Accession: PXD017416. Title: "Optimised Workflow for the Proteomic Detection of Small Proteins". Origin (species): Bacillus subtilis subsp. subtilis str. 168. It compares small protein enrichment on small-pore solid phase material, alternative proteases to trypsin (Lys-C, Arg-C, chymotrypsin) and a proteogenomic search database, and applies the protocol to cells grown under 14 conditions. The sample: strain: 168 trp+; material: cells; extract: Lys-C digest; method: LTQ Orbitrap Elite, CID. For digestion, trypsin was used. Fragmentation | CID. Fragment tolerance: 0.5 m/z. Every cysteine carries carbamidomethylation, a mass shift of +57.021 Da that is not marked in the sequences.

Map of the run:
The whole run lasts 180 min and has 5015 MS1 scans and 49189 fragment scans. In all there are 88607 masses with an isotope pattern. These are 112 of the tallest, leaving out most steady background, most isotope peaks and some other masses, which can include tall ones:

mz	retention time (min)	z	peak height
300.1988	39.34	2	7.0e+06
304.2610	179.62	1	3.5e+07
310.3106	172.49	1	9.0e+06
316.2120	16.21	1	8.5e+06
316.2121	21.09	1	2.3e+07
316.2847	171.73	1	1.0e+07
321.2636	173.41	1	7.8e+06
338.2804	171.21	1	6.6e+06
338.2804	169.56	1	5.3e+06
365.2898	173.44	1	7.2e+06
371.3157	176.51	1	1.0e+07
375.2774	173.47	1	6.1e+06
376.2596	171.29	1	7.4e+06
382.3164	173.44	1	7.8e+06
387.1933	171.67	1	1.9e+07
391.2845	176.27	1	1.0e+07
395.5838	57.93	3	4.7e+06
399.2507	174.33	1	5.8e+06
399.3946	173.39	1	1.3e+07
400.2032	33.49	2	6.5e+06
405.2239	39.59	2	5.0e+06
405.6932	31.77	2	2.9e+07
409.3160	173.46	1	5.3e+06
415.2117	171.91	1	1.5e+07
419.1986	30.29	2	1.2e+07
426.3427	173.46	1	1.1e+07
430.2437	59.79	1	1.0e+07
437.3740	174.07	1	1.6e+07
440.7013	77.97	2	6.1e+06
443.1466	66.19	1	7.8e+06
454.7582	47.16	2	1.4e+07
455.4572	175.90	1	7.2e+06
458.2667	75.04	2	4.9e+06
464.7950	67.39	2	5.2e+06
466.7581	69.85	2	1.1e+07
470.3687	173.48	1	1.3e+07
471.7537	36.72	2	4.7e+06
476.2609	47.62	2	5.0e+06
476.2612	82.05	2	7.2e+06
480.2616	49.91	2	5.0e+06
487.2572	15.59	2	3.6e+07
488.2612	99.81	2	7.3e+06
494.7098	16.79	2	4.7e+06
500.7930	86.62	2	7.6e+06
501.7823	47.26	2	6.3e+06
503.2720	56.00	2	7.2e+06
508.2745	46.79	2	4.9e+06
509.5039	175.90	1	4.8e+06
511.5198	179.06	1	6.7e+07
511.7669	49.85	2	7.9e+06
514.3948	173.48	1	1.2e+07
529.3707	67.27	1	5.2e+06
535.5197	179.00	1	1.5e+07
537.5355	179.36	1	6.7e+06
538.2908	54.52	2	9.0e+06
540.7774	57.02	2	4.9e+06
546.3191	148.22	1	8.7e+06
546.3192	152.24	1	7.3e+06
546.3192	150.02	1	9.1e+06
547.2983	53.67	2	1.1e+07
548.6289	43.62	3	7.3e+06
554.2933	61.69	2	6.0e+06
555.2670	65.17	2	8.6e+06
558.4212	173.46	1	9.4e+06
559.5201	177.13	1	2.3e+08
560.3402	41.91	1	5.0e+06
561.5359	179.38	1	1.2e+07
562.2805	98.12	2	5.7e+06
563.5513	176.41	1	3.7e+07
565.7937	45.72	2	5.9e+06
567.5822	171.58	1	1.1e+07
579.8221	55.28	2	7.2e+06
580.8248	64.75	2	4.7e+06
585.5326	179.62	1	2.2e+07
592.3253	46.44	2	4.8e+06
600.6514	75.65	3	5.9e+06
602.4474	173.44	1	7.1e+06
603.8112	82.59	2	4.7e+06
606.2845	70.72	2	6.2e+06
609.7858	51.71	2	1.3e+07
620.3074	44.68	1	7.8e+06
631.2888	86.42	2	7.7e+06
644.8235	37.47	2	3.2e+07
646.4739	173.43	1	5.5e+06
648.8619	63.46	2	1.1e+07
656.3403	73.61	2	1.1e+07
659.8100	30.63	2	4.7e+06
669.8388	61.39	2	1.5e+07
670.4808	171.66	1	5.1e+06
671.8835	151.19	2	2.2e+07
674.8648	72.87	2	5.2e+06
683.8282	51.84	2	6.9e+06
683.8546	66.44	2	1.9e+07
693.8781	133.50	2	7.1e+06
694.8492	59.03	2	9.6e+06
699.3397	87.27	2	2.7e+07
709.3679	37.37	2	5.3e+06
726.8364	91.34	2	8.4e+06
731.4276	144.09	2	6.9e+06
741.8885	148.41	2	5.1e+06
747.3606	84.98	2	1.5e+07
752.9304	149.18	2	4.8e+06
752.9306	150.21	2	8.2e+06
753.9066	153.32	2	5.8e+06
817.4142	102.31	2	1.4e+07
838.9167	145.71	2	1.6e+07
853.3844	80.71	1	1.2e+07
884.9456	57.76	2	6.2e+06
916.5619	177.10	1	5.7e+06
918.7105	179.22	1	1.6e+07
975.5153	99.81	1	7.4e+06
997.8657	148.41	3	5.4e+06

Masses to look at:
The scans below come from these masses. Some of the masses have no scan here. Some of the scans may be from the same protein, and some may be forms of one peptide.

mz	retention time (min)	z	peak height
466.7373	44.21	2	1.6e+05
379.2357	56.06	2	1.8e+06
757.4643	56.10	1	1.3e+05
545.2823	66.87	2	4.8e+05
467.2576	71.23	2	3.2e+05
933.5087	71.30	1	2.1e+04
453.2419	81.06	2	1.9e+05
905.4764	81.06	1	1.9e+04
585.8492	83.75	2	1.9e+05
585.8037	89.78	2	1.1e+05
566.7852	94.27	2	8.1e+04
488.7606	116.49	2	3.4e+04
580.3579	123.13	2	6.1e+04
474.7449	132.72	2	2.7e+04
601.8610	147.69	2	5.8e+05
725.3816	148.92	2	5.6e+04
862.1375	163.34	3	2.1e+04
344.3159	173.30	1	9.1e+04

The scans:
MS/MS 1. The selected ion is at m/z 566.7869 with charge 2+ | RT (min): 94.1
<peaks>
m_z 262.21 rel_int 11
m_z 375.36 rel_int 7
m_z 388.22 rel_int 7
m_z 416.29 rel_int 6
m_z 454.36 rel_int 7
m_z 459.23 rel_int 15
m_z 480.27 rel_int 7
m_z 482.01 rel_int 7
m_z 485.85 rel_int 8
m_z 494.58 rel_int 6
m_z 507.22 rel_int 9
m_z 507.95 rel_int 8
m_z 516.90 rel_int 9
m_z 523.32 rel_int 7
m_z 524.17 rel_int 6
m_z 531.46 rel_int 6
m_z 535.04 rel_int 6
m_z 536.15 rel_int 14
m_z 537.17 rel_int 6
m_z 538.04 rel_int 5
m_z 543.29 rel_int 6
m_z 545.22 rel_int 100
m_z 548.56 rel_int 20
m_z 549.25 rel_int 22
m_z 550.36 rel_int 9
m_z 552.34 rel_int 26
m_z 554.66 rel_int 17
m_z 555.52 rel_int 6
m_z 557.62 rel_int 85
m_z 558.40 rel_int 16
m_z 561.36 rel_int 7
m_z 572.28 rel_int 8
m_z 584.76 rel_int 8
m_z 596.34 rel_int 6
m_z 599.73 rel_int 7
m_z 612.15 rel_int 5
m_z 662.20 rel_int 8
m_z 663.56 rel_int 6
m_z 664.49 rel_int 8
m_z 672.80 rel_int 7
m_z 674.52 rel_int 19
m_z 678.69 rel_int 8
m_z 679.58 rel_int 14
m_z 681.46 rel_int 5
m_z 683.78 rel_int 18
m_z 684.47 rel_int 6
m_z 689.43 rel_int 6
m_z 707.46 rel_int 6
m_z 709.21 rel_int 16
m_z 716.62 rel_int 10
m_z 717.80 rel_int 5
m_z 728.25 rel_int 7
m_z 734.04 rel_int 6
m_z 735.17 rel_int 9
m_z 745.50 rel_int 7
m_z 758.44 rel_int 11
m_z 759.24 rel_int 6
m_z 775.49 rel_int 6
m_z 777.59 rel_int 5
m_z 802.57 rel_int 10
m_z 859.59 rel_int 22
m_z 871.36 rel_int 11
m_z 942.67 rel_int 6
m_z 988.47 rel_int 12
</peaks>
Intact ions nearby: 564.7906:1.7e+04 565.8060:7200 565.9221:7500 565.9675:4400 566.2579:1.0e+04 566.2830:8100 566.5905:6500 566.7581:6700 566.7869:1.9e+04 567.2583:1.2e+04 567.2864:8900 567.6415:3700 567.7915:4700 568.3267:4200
Identified fragments:
mz,ion
262.21,y2
375.36,y3
388.22,b4
459.23,b5
543.29,y4-H2O
557.62,parent-H2O^2+
561.36,y4
572.28,b6
674.52,y5
745.50,y6
758.44,b7
759.24,b7 isotope
802.57,y7
859.59,y8
871.36,b8
988.47,y9
Candidate: [Carbamyl]-TEGGAIWLDK, probability 0.90
Source protein: Tyrosine--tRNA ligase 1 (tyrS1, P22326)

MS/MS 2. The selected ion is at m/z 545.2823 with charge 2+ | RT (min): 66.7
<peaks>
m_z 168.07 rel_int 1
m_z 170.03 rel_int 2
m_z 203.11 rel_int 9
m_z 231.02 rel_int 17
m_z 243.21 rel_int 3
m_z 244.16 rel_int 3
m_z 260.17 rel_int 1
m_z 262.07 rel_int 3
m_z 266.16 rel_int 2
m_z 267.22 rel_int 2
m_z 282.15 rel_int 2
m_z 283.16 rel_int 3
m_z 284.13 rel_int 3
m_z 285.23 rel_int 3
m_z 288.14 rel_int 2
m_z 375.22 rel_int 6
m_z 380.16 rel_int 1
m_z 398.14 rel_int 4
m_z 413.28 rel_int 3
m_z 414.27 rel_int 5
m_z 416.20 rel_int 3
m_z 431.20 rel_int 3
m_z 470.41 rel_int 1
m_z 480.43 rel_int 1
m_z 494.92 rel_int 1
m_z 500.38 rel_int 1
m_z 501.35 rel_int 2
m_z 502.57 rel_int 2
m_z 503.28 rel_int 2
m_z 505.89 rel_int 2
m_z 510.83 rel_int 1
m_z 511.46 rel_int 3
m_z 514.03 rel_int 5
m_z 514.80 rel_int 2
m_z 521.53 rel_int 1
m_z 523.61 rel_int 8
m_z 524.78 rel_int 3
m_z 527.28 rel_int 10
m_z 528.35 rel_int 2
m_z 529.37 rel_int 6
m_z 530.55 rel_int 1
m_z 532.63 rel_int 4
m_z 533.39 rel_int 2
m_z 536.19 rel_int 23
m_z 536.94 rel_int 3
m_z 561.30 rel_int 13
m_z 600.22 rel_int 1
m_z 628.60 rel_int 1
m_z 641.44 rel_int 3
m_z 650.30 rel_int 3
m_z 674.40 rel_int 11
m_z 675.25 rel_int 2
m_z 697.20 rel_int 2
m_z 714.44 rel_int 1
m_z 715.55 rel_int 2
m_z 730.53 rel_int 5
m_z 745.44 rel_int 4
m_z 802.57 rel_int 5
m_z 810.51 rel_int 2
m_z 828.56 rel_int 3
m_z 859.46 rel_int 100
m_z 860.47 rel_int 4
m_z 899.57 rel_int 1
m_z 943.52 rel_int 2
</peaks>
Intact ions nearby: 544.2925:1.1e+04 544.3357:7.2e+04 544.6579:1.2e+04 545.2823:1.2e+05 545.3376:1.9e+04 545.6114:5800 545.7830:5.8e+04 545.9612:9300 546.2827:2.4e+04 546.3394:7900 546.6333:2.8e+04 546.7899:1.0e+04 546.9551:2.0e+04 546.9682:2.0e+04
Relative to scan 1, the neutral mass is about 43.01 Da lighter. Recurring here: scan 1's y2, y3, y4, y5, y6, y7 and y8. Shifted by that mass: scan 1's b5 to 416.20, b6 to 529.37, b8 to 828.56.
Identified fragments:
mz,ion
203.11,a2
231.02,b2
262.07,y2
375.22,y3
398.14,b5-H2O
416.20,b5
529.37,b6
530.55,b6 isotope
536.19,parent-H2O^2+
561.30,y4
674.40,y5
675.25,y5 isotope
745.44,y6
802.57,y7
828.56,b8
859.46,y8
860.47,y8 isotope
943.52,b9
Candidate: TEGGAIWLDK, probability 0.99
Source protein: Tyrosine--tRNA ligase 1 (tyrS1, P22326)

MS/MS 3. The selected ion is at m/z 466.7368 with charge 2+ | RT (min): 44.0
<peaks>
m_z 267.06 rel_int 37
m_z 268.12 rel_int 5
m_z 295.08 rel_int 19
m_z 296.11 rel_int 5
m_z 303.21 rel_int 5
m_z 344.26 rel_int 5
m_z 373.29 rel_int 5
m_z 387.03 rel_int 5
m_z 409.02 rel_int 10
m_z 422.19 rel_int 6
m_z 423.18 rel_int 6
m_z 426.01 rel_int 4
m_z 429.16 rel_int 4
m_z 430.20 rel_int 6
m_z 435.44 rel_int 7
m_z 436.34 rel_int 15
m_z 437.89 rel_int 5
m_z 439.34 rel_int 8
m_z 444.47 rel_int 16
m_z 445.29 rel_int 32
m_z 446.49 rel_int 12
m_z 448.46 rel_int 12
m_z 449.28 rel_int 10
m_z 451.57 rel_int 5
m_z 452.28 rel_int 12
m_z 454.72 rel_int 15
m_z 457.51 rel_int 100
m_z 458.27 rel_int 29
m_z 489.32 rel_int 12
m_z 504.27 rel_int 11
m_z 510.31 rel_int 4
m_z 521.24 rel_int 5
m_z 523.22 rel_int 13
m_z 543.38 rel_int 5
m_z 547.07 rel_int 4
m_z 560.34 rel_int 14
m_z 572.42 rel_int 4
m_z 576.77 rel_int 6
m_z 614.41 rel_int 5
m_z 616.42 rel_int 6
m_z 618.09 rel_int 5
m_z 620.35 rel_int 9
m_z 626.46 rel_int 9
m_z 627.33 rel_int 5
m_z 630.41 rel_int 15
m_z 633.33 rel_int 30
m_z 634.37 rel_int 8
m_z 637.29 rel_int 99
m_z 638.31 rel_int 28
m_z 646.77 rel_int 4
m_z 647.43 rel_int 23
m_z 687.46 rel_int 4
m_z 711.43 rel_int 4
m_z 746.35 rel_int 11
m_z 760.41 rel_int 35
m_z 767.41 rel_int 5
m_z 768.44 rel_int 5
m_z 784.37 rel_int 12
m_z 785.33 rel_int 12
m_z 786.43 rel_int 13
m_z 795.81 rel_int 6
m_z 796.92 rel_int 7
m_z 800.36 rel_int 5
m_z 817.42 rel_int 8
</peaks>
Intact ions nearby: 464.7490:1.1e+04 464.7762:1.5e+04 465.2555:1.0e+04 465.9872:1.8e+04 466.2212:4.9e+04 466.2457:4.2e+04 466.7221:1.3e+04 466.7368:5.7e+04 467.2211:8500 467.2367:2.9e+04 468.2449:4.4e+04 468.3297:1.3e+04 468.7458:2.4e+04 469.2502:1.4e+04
Identified fragments:
mz,ion
344.26,y3-NH3
373.29,b3
457.51,parent-H2O^2+
489.32,y4
543.38,y5-NH3
560.34,y5
572.42,b5
647.43,y6
687.46,b6
760.41,y7
768.44,b7-H2O
786.43,b7
Candidate: [Carbamyl]-ELSAQDVK, probability 0.80
Source protein: Tyrosine--tRNA ligase 1 (tyrS1, P22326), if the peptide is right

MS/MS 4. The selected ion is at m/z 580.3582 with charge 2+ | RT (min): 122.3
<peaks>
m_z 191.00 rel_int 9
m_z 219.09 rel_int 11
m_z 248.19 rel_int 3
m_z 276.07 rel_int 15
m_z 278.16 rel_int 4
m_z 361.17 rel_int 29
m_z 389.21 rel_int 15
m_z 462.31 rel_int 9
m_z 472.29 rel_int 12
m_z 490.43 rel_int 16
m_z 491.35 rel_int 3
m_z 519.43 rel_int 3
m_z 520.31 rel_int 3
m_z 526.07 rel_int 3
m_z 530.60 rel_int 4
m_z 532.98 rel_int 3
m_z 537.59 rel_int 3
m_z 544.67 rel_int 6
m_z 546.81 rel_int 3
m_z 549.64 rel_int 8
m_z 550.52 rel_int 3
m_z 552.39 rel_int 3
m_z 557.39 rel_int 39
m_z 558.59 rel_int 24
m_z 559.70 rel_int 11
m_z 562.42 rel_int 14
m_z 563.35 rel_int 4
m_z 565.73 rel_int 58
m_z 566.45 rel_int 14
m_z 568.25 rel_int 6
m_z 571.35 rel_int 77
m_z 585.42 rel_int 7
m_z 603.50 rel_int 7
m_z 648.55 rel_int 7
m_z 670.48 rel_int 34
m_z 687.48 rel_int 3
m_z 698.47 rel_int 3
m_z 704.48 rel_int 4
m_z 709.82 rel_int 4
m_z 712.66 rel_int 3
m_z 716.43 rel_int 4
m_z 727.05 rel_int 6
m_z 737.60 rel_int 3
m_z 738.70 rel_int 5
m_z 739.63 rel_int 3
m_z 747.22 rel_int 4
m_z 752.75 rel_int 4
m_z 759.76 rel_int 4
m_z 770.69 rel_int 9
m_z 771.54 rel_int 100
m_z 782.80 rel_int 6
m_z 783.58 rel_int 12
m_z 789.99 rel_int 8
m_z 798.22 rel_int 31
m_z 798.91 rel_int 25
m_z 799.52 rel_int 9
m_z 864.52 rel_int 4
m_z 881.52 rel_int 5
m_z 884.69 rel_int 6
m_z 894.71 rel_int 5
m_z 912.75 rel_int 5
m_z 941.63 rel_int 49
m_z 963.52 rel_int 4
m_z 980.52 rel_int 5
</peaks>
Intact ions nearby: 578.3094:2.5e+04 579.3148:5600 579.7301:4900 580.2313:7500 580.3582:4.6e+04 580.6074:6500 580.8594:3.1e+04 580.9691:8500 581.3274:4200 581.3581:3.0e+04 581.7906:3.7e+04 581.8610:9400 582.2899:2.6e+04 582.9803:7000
Identified fragments:
mz,ion
191.00,a2
219.09,b2
276.07,b3
361.17,a4
389.21,b4
462.31,a5 or y9-H2O^2+
472.29,b5-H2O
490.43,b5
491.35,b5 isotope
557.39,y5
571.35,parent-H2O^2+
585.42,b6-H2O
603.50,b6
670.48,y6
771.54,y7
884.69,y8
941.63,y9
Candidate: AFGLTIPLVTK, probability 0.95
Source protein: Tyrosine--tRNA ligase 1 (tyrS1, P22326)

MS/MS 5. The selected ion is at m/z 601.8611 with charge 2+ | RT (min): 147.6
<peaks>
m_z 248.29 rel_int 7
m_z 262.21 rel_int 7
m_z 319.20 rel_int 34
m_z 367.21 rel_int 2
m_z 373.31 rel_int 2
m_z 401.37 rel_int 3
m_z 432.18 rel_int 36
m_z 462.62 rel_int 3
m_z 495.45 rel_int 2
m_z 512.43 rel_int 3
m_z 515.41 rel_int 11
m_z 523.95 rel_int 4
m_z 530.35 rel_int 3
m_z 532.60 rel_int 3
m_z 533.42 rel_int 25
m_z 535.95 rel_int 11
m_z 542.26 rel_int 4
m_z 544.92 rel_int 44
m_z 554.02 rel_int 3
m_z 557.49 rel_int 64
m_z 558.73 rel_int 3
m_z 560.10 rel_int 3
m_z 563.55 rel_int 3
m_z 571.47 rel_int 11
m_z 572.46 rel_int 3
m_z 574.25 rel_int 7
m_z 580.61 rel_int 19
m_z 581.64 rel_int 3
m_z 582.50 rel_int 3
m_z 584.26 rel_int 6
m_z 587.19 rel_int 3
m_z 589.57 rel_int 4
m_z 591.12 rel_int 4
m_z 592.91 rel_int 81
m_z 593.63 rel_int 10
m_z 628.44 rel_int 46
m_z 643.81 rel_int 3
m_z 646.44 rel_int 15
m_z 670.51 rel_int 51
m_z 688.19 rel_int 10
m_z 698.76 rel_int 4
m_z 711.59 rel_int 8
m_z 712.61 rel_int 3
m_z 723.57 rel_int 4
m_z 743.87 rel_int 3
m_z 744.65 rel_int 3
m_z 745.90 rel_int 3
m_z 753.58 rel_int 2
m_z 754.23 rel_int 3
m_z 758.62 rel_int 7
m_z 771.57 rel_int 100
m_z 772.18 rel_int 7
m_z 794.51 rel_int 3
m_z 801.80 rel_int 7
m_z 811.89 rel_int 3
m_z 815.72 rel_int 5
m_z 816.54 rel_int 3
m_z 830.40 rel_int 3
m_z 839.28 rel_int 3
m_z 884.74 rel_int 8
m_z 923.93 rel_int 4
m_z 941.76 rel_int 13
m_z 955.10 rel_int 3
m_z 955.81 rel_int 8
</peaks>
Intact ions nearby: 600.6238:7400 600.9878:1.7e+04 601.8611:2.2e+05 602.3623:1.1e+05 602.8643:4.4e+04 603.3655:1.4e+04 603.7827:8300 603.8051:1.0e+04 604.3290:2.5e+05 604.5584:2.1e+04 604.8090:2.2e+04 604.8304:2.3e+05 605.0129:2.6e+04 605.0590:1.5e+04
Compared with scan 4, the neutral mass is about 43.01 Da heavier. Recurring here: that scan's y5, y6, y7, y8 and y9. Shifted by that mass: that scan's b2 to 262.21, b3 to 319.20, b4 to 432.18, b5 to 533.42, b6 to 646.44.
Identified fragments:
mz,ion
248.29,y2
262.21,b2
319.20,b3
432.18,b4
515.41,b5-H2O
533.42,b5
535.95,y10-H2O^2+
544.92,y10^2+
557.49,y5
592.91,parent-H2O^2+
628.44,b6-H2O
646.44,b6
670.51,y6
753.58,y7-H2O
771.57,y7
884.74,y8
941.76,y9
955.81,b9
Candidate: [Carbamyl]-AFGLTIPLVTK, probability 0.90
Source protein: Tyrosine--tRNA ligase 1 (tyrS1, P22326)

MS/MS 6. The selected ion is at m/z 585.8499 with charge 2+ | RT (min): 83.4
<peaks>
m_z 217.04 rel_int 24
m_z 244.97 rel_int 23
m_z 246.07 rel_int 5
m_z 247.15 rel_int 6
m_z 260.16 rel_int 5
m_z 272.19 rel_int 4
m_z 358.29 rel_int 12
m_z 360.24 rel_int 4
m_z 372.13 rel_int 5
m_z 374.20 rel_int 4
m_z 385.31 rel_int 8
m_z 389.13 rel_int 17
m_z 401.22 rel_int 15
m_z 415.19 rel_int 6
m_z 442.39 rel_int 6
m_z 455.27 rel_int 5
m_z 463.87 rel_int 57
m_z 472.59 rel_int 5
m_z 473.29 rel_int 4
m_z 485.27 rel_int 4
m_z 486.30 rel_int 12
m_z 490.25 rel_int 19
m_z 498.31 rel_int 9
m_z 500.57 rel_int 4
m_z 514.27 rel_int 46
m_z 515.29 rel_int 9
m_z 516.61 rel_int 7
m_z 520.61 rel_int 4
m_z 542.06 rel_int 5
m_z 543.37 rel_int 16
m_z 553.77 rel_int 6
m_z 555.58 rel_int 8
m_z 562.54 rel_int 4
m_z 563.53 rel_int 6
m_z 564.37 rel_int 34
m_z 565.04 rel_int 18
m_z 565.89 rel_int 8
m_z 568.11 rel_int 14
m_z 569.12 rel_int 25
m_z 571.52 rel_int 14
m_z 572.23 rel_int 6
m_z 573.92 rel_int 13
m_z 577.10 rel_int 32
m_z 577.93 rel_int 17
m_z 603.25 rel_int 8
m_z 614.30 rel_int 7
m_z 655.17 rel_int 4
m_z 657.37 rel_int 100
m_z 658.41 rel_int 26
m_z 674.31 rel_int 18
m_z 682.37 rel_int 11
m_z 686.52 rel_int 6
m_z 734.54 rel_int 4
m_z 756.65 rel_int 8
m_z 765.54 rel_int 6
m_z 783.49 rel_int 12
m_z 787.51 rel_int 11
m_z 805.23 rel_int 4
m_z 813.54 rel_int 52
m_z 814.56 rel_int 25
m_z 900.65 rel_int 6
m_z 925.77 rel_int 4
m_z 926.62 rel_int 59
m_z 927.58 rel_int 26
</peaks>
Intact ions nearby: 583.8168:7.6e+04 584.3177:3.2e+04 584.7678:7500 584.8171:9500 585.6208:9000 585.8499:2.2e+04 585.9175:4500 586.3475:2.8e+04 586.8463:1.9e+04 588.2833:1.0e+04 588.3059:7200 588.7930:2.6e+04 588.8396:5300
Identified fragments:
mz,ion
217.04,a2
244.97,b2
260.16,y2
358.29,b3
372.13,y3-NH3
389.13,y3
415.19,b4
463.87,y8^2+
486.30,a5
514.27,b5
515.29,b5 isotope
543.37,y4-NH3
577.10,parent-H2O^2+
657.37,y5
658.41,y5 isotope
756.65,y6
765.54,b7-NH3
813.54,y7
814.56,y7 isotope
926.62,y8
927.58,y8 isotope
Candidate: MIIGVPK[Carbamyl]EIK, probability 0.90
Source protein: Alanine dehydrogenase (ald, Q08352)

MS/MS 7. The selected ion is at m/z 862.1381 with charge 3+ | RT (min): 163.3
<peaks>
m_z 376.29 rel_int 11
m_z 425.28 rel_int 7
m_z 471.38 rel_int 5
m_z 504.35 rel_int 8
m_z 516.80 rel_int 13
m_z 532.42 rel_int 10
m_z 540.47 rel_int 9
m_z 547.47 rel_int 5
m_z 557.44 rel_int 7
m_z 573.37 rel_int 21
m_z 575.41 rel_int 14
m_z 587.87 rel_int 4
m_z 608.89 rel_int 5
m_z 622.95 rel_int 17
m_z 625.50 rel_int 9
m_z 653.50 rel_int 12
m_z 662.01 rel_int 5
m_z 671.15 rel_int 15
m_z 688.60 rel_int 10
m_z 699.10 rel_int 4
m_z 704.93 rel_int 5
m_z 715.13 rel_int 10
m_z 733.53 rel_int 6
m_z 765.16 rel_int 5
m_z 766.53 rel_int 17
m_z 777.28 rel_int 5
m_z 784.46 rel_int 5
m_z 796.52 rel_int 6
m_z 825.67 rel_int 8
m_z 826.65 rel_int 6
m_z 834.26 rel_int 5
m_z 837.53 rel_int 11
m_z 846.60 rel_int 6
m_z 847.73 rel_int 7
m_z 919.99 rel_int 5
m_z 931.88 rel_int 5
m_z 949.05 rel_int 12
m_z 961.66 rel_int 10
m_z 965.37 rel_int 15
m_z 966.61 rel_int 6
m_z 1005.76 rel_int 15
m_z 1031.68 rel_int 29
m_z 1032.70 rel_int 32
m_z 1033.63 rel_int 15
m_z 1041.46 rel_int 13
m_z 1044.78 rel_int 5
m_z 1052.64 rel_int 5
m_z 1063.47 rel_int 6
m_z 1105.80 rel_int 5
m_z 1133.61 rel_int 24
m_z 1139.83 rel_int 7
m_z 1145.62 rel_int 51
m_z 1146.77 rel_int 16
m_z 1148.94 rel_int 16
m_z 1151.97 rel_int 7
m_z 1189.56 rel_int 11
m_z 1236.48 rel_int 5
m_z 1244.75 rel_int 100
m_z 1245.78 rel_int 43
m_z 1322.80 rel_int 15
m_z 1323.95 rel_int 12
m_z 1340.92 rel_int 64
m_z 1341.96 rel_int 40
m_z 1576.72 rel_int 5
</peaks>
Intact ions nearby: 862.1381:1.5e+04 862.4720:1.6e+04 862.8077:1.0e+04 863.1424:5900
Identified fragments: none made
Candidate: unassigned

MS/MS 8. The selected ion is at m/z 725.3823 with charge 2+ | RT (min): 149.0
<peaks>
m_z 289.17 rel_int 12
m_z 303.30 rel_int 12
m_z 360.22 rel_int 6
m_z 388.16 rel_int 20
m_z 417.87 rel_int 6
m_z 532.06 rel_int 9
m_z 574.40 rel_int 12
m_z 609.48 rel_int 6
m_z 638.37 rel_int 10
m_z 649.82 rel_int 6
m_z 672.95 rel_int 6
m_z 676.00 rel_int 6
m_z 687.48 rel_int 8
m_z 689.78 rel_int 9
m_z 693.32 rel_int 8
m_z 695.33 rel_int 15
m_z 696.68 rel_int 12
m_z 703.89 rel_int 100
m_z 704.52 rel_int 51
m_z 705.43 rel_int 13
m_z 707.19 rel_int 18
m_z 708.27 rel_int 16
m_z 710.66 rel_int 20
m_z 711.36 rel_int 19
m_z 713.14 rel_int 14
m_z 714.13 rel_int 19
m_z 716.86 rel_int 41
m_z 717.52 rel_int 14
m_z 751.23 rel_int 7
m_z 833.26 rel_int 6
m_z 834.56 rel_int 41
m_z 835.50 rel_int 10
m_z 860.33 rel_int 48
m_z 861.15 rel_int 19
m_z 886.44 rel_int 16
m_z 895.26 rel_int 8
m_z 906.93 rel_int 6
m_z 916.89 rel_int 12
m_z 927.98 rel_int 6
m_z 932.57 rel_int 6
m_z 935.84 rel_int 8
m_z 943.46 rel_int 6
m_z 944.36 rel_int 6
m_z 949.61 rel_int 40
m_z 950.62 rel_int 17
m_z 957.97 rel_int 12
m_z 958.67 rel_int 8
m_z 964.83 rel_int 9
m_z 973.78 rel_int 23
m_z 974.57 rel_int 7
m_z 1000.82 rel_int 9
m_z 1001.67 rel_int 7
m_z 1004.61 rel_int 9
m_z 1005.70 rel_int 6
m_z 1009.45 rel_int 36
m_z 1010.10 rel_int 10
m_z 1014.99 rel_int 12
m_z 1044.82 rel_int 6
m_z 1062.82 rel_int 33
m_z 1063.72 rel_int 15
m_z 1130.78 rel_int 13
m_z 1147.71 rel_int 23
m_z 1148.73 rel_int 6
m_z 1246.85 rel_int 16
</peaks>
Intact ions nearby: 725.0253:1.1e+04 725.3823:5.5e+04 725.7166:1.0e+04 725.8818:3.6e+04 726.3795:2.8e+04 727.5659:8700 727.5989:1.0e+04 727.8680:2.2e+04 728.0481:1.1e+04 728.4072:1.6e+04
Identified fragments:
mz,ion
289.17,b2
303.30,y3
360.22,a3
388.16,b3
417.87,y7^2+
532.06,y9^2+
574.40,y5
638.37,y11^2+
687.48,y6
716.86,parent-H2O^2+
834.56,y7
835.50,y7 isotope
932.57,y8-NH3
949.61,y8
950.62,y8 isotope
1044.82,y9-H2O
1062.82,y9
1063.72,y9 isotope
1130.78,b9-NH3
1147.71,b9
1148.73,b9 isotope
1246.85,b10
Candidate: [Carbamyl]-MNVIDFLRDVGK, probability 0.80
Source protein: Tyrosine--tRNA ligase 1 (tyrS1, P22326), if the peptide is right

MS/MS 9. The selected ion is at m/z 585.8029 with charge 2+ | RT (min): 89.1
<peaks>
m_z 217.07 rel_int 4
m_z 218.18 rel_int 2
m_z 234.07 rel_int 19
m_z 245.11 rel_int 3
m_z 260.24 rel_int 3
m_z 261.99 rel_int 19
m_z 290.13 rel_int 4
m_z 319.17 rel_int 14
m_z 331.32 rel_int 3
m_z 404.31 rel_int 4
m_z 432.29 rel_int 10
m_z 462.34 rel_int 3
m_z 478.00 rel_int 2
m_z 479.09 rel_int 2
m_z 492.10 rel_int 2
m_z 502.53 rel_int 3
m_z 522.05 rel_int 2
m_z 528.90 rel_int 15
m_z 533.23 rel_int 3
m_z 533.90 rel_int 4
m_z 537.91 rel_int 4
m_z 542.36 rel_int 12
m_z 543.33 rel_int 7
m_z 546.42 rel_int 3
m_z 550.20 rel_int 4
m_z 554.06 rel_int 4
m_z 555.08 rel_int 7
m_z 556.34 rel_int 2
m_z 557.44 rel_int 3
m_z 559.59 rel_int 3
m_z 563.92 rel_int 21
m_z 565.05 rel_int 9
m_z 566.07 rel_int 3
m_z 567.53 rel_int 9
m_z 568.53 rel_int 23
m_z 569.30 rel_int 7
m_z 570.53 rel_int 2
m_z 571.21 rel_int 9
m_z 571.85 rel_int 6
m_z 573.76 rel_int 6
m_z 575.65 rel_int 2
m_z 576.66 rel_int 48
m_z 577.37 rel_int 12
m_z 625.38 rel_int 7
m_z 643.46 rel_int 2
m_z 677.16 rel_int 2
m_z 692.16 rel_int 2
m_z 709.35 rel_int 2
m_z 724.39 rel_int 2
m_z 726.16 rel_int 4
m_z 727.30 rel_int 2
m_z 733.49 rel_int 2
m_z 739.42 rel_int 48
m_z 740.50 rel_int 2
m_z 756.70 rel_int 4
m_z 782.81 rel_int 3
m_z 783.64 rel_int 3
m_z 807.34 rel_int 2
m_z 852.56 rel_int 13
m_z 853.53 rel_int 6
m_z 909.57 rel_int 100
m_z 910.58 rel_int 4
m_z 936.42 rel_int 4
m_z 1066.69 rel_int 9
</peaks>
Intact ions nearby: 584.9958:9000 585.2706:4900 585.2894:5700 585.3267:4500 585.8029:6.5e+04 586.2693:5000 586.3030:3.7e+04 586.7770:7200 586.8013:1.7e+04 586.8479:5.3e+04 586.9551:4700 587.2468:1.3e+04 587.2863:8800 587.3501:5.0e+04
Identified fragments:
mz,ion
218.18,y2
234.07,a2
245.11,b2-NH3
261.99,b2
319.17,b3
331.32,y3
404.31,a4
432.29,b4
462.34,y4
528.90,y9^2+
546.42,b5
576.66,parent-H2O^2+
625.38,y5
709.35,b6
739.42,y6
740.50,y6 isotope
852.56,y7
853.53,y7 isotope
909.57,y8
910.58,y8 isotope
936.42,b8-NH3
Candidate: NFGINYMLAK, probability 0.99
Source protein: Tyrosine--tRNA ligase 1 (tyrS1, P22326)

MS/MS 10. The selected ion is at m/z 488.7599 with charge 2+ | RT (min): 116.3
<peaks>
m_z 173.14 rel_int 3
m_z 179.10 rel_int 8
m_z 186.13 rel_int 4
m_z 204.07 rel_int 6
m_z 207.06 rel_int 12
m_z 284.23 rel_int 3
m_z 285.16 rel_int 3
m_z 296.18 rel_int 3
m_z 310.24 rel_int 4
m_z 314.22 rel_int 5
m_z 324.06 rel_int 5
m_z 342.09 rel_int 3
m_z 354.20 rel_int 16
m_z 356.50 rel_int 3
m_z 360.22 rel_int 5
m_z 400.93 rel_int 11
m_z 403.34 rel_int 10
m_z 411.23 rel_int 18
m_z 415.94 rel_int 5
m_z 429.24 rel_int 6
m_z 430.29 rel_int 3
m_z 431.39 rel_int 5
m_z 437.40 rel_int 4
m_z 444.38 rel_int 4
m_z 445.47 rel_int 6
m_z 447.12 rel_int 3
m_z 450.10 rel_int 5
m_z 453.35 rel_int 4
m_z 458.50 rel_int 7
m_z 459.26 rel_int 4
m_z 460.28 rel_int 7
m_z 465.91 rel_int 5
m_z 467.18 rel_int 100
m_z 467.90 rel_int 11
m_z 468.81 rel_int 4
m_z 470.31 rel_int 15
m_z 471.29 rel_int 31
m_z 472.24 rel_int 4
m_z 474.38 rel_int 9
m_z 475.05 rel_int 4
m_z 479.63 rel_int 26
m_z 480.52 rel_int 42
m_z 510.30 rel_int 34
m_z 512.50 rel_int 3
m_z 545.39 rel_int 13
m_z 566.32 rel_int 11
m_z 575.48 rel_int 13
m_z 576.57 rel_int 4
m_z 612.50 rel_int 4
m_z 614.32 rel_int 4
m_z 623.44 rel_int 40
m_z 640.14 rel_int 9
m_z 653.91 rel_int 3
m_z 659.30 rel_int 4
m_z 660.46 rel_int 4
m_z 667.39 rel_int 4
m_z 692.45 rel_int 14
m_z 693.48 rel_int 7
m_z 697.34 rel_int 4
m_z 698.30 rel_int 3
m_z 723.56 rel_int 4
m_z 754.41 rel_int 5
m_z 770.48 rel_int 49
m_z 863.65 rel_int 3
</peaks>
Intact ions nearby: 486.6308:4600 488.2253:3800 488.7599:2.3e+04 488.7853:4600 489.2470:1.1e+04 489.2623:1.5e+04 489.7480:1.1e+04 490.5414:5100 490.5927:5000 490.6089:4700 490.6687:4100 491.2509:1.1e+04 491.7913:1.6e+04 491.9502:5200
Identified fragments:
mz,ion
179.10,a1
207.06,b1
310.24,y2
354.20,b2
411.23,y3
467.18,b3
479.63,parent-H2O^2+
510.30,y4
566.32,b4
623.44,y5
667.39,b5
770.48,y6
Candidate: [Carbamyl]-YFLVTYK, probability 0.85
Source protein: Tyrosine--tRNA ligase 1 (tyrS1, P22326)

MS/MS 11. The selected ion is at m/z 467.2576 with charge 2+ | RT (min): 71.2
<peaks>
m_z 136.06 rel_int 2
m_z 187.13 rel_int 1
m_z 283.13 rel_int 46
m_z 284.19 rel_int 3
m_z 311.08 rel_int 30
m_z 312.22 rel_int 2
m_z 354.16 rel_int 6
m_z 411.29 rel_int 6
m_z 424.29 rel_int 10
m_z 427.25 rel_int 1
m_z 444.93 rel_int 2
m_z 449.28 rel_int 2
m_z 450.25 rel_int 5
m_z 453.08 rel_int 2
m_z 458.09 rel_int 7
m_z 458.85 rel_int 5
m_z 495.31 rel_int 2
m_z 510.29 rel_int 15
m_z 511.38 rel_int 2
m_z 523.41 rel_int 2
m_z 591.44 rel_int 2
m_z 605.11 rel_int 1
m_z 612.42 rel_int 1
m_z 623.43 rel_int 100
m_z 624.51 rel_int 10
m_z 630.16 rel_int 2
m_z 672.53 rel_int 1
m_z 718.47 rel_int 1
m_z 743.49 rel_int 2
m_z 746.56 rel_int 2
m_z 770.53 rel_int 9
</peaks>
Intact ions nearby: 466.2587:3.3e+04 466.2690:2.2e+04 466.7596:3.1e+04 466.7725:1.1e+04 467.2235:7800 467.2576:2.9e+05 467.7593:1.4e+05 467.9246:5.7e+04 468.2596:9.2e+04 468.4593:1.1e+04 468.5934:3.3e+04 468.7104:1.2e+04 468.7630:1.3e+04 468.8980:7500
Against scan 10, this peptide measures about 43.00 Da lighter. Recurring here: that scan's y3, y4, y5 and y6. Moved by the same mass: that scan's b2 to 311.08, b3 to 424.29, b4 to 523.41.
Identified fragments:
mz,ion
283.13,a2
311.08,b2
411.29,y3
424.29,b3
510.29,y4
511.38,y4 isotope
523.41,b4
623.43,y5
624.51,y5 isotope
770.53,y6
Candidate: YFLVTYK, probability 0.99
Source protein: Tyrosine--tRNA ligase 1 (tyrS1, P22326)

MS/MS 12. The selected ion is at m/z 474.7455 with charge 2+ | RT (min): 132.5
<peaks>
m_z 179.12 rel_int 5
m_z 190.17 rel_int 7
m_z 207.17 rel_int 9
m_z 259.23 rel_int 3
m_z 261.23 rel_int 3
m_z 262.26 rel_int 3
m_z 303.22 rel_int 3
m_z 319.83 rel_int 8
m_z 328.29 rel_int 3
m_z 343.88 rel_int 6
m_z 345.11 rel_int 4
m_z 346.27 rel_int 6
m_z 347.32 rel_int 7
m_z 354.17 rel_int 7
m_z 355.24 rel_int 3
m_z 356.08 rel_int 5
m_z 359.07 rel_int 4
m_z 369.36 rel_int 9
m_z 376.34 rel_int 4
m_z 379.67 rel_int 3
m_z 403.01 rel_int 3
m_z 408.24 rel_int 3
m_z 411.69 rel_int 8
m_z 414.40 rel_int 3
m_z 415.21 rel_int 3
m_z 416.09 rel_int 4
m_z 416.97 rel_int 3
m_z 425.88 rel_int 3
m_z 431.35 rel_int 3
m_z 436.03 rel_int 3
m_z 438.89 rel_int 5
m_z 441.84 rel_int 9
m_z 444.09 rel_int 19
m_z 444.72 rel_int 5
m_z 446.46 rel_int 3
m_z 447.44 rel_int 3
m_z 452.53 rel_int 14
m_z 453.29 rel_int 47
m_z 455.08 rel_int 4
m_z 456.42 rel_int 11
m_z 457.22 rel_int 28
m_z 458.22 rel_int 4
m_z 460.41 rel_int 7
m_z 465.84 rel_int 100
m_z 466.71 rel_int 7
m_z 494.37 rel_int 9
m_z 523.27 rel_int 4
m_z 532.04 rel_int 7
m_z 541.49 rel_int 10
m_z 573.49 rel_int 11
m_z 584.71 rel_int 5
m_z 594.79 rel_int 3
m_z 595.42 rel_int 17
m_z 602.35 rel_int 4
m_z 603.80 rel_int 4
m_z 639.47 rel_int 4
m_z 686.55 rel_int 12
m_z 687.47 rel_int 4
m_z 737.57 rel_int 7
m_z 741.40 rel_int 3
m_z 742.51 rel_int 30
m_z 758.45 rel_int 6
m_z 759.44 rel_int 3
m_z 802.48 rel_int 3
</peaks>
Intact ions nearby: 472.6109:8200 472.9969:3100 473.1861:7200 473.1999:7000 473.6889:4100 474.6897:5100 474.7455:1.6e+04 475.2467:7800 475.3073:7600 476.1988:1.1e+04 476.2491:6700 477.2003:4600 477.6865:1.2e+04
Identified fragments:
mz,ion
179.12,a1
207.17,b1
347.32,y3
354.17,b2
465.84,parent-H2O^2+
494.37,y4
595.42,y5
602.35,b4
742.51,y6
802.48,b6
Candidate: [Carbamyl]-YFTFLSK, probability 0.90
Source protein: Tyrosine--tRNA ligase 1 (tyrS1, P22326)

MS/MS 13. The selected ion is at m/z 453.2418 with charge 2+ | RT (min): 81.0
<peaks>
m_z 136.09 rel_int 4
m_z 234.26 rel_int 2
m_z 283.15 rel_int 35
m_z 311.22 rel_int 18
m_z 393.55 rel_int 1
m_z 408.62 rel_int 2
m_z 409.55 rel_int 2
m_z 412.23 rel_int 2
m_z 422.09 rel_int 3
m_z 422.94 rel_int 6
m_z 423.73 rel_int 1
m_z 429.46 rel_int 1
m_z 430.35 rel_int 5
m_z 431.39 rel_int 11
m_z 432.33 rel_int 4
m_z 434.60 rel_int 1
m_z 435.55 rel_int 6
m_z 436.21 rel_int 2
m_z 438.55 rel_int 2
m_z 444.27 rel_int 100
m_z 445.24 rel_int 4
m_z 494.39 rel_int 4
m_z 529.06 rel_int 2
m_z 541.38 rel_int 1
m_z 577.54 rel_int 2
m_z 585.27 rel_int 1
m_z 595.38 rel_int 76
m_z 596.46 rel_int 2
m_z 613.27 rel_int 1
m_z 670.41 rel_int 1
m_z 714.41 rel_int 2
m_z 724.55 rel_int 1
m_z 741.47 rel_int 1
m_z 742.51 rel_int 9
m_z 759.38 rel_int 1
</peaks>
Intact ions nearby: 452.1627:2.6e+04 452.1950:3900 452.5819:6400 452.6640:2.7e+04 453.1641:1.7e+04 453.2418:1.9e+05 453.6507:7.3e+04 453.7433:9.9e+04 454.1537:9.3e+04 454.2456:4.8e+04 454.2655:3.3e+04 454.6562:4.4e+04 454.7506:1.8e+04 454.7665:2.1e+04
Relative to scan 12, this peptide measures about 43.01 Da lighter. Shared peaks include that scan's y4, y5 and y6. Shifted by that mass: that scan's b2 to 311.22.
Identified fragments:
mz,ion
234.26,y2
283.15,a2
311.22,b2
412.23,b3
444.27,parent-H2O^2+
494.39,y4
577.54,y5-H2O
595.38,y5
596.46,y5 isotope
742.51,y6
Candidate: YFTFLSK, probability 0.99
Source protein: Tyrosine--tRNA ligase 1 (tyrS1, P22326)

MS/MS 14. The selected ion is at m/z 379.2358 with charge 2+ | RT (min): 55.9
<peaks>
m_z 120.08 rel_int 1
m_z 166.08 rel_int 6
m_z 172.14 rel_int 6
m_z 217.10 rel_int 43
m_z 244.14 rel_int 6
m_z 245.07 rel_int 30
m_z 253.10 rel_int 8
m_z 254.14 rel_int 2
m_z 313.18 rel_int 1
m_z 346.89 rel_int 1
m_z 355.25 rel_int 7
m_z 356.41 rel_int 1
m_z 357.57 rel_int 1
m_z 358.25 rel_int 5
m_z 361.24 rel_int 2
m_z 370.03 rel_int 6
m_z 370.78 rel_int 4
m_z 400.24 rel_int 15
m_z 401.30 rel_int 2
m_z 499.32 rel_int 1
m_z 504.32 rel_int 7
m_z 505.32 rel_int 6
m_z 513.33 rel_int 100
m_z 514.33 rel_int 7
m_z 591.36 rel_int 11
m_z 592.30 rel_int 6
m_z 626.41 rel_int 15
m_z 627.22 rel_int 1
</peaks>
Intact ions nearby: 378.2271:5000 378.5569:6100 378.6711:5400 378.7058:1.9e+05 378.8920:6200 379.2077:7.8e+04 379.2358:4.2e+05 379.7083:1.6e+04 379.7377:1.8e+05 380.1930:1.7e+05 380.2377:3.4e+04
Compared with scan 6, this peptide measures about 413.23 Da lighter. Shared peaks include that scan's b2, b3 and b5. Moved by the same mass: scan 6's y5 to 244.14 (y2 here), y7 to 400.24 (y4 here), y8 to 513.33 (y5 here).
Identified fragments:
mz,ion
217.10,a2
244.14,y2
245.07,b2
358.25,b3
400.24,y4
401.30,y4 isotope
513.33,y5
514.33,b5
626.41,y6
627.22,y6 isotope
Candidate: MIIGVPK, probability 0.99
Source protein: Alanine dehydrogenase (ald, Q08352)

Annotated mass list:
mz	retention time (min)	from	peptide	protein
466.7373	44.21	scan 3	[Carbamyl]-ELSAQDVK (uncertain)	tyrS1, if the peptide is right
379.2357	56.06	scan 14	MIIGVPK	ald
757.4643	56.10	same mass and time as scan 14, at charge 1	MIIGVPK	ald
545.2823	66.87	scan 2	TEGGAIWLDK	tyrS1
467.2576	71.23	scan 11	YFLVTYK	tyrS1
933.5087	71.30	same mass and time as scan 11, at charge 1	YFLVTYK	tyrS1
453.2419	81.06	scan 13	YFTFLSK	tyrS1
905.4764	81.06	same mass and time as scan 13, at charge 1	YFTFLSK	tyrS1
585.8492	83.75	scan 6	MIIGVPK[Carbamyl]EIK	ald
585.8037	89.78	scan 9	NFGINYMLAK	tyrS1
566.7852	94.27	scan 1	[Carbamyl]-TEGGAIWLDK	tyrS1
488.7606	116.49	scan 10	[Carbamyl]-YFLVTYK	tyrS1
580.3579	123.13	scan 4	AFGLTIPLVTK	tyrS1
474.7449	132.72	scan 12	[Carbamyl]-YFTFLSK	tyrS1
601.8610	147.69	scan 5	[Carbamyl]-AFGLTIPLVTK	tyrS1
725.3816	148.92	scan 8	[Carbamyl]-MNVIDFLRDVGK (uncertain)	tyrS1, if the peptide is right
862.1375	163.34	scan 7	unassigned	-
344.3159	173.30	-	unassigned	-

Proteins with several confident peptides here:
- Scans 1, 2, 4, 5, 9, 10, 11, 12 and 13: 5 peptides of Tyrosine--tRNA ligase 1 (tyrS1, P22326). These scans cover residues 143-152, 217-227, 236-245, 271-277 and 416-422 of its 422 residues. Scans 3 and 8 may belong here too.
- Scans 6 and 14: 2 peptides of Alanine dehydrogenase (ald, Q08352). These scans cover residues 1-10 of its 378 residues.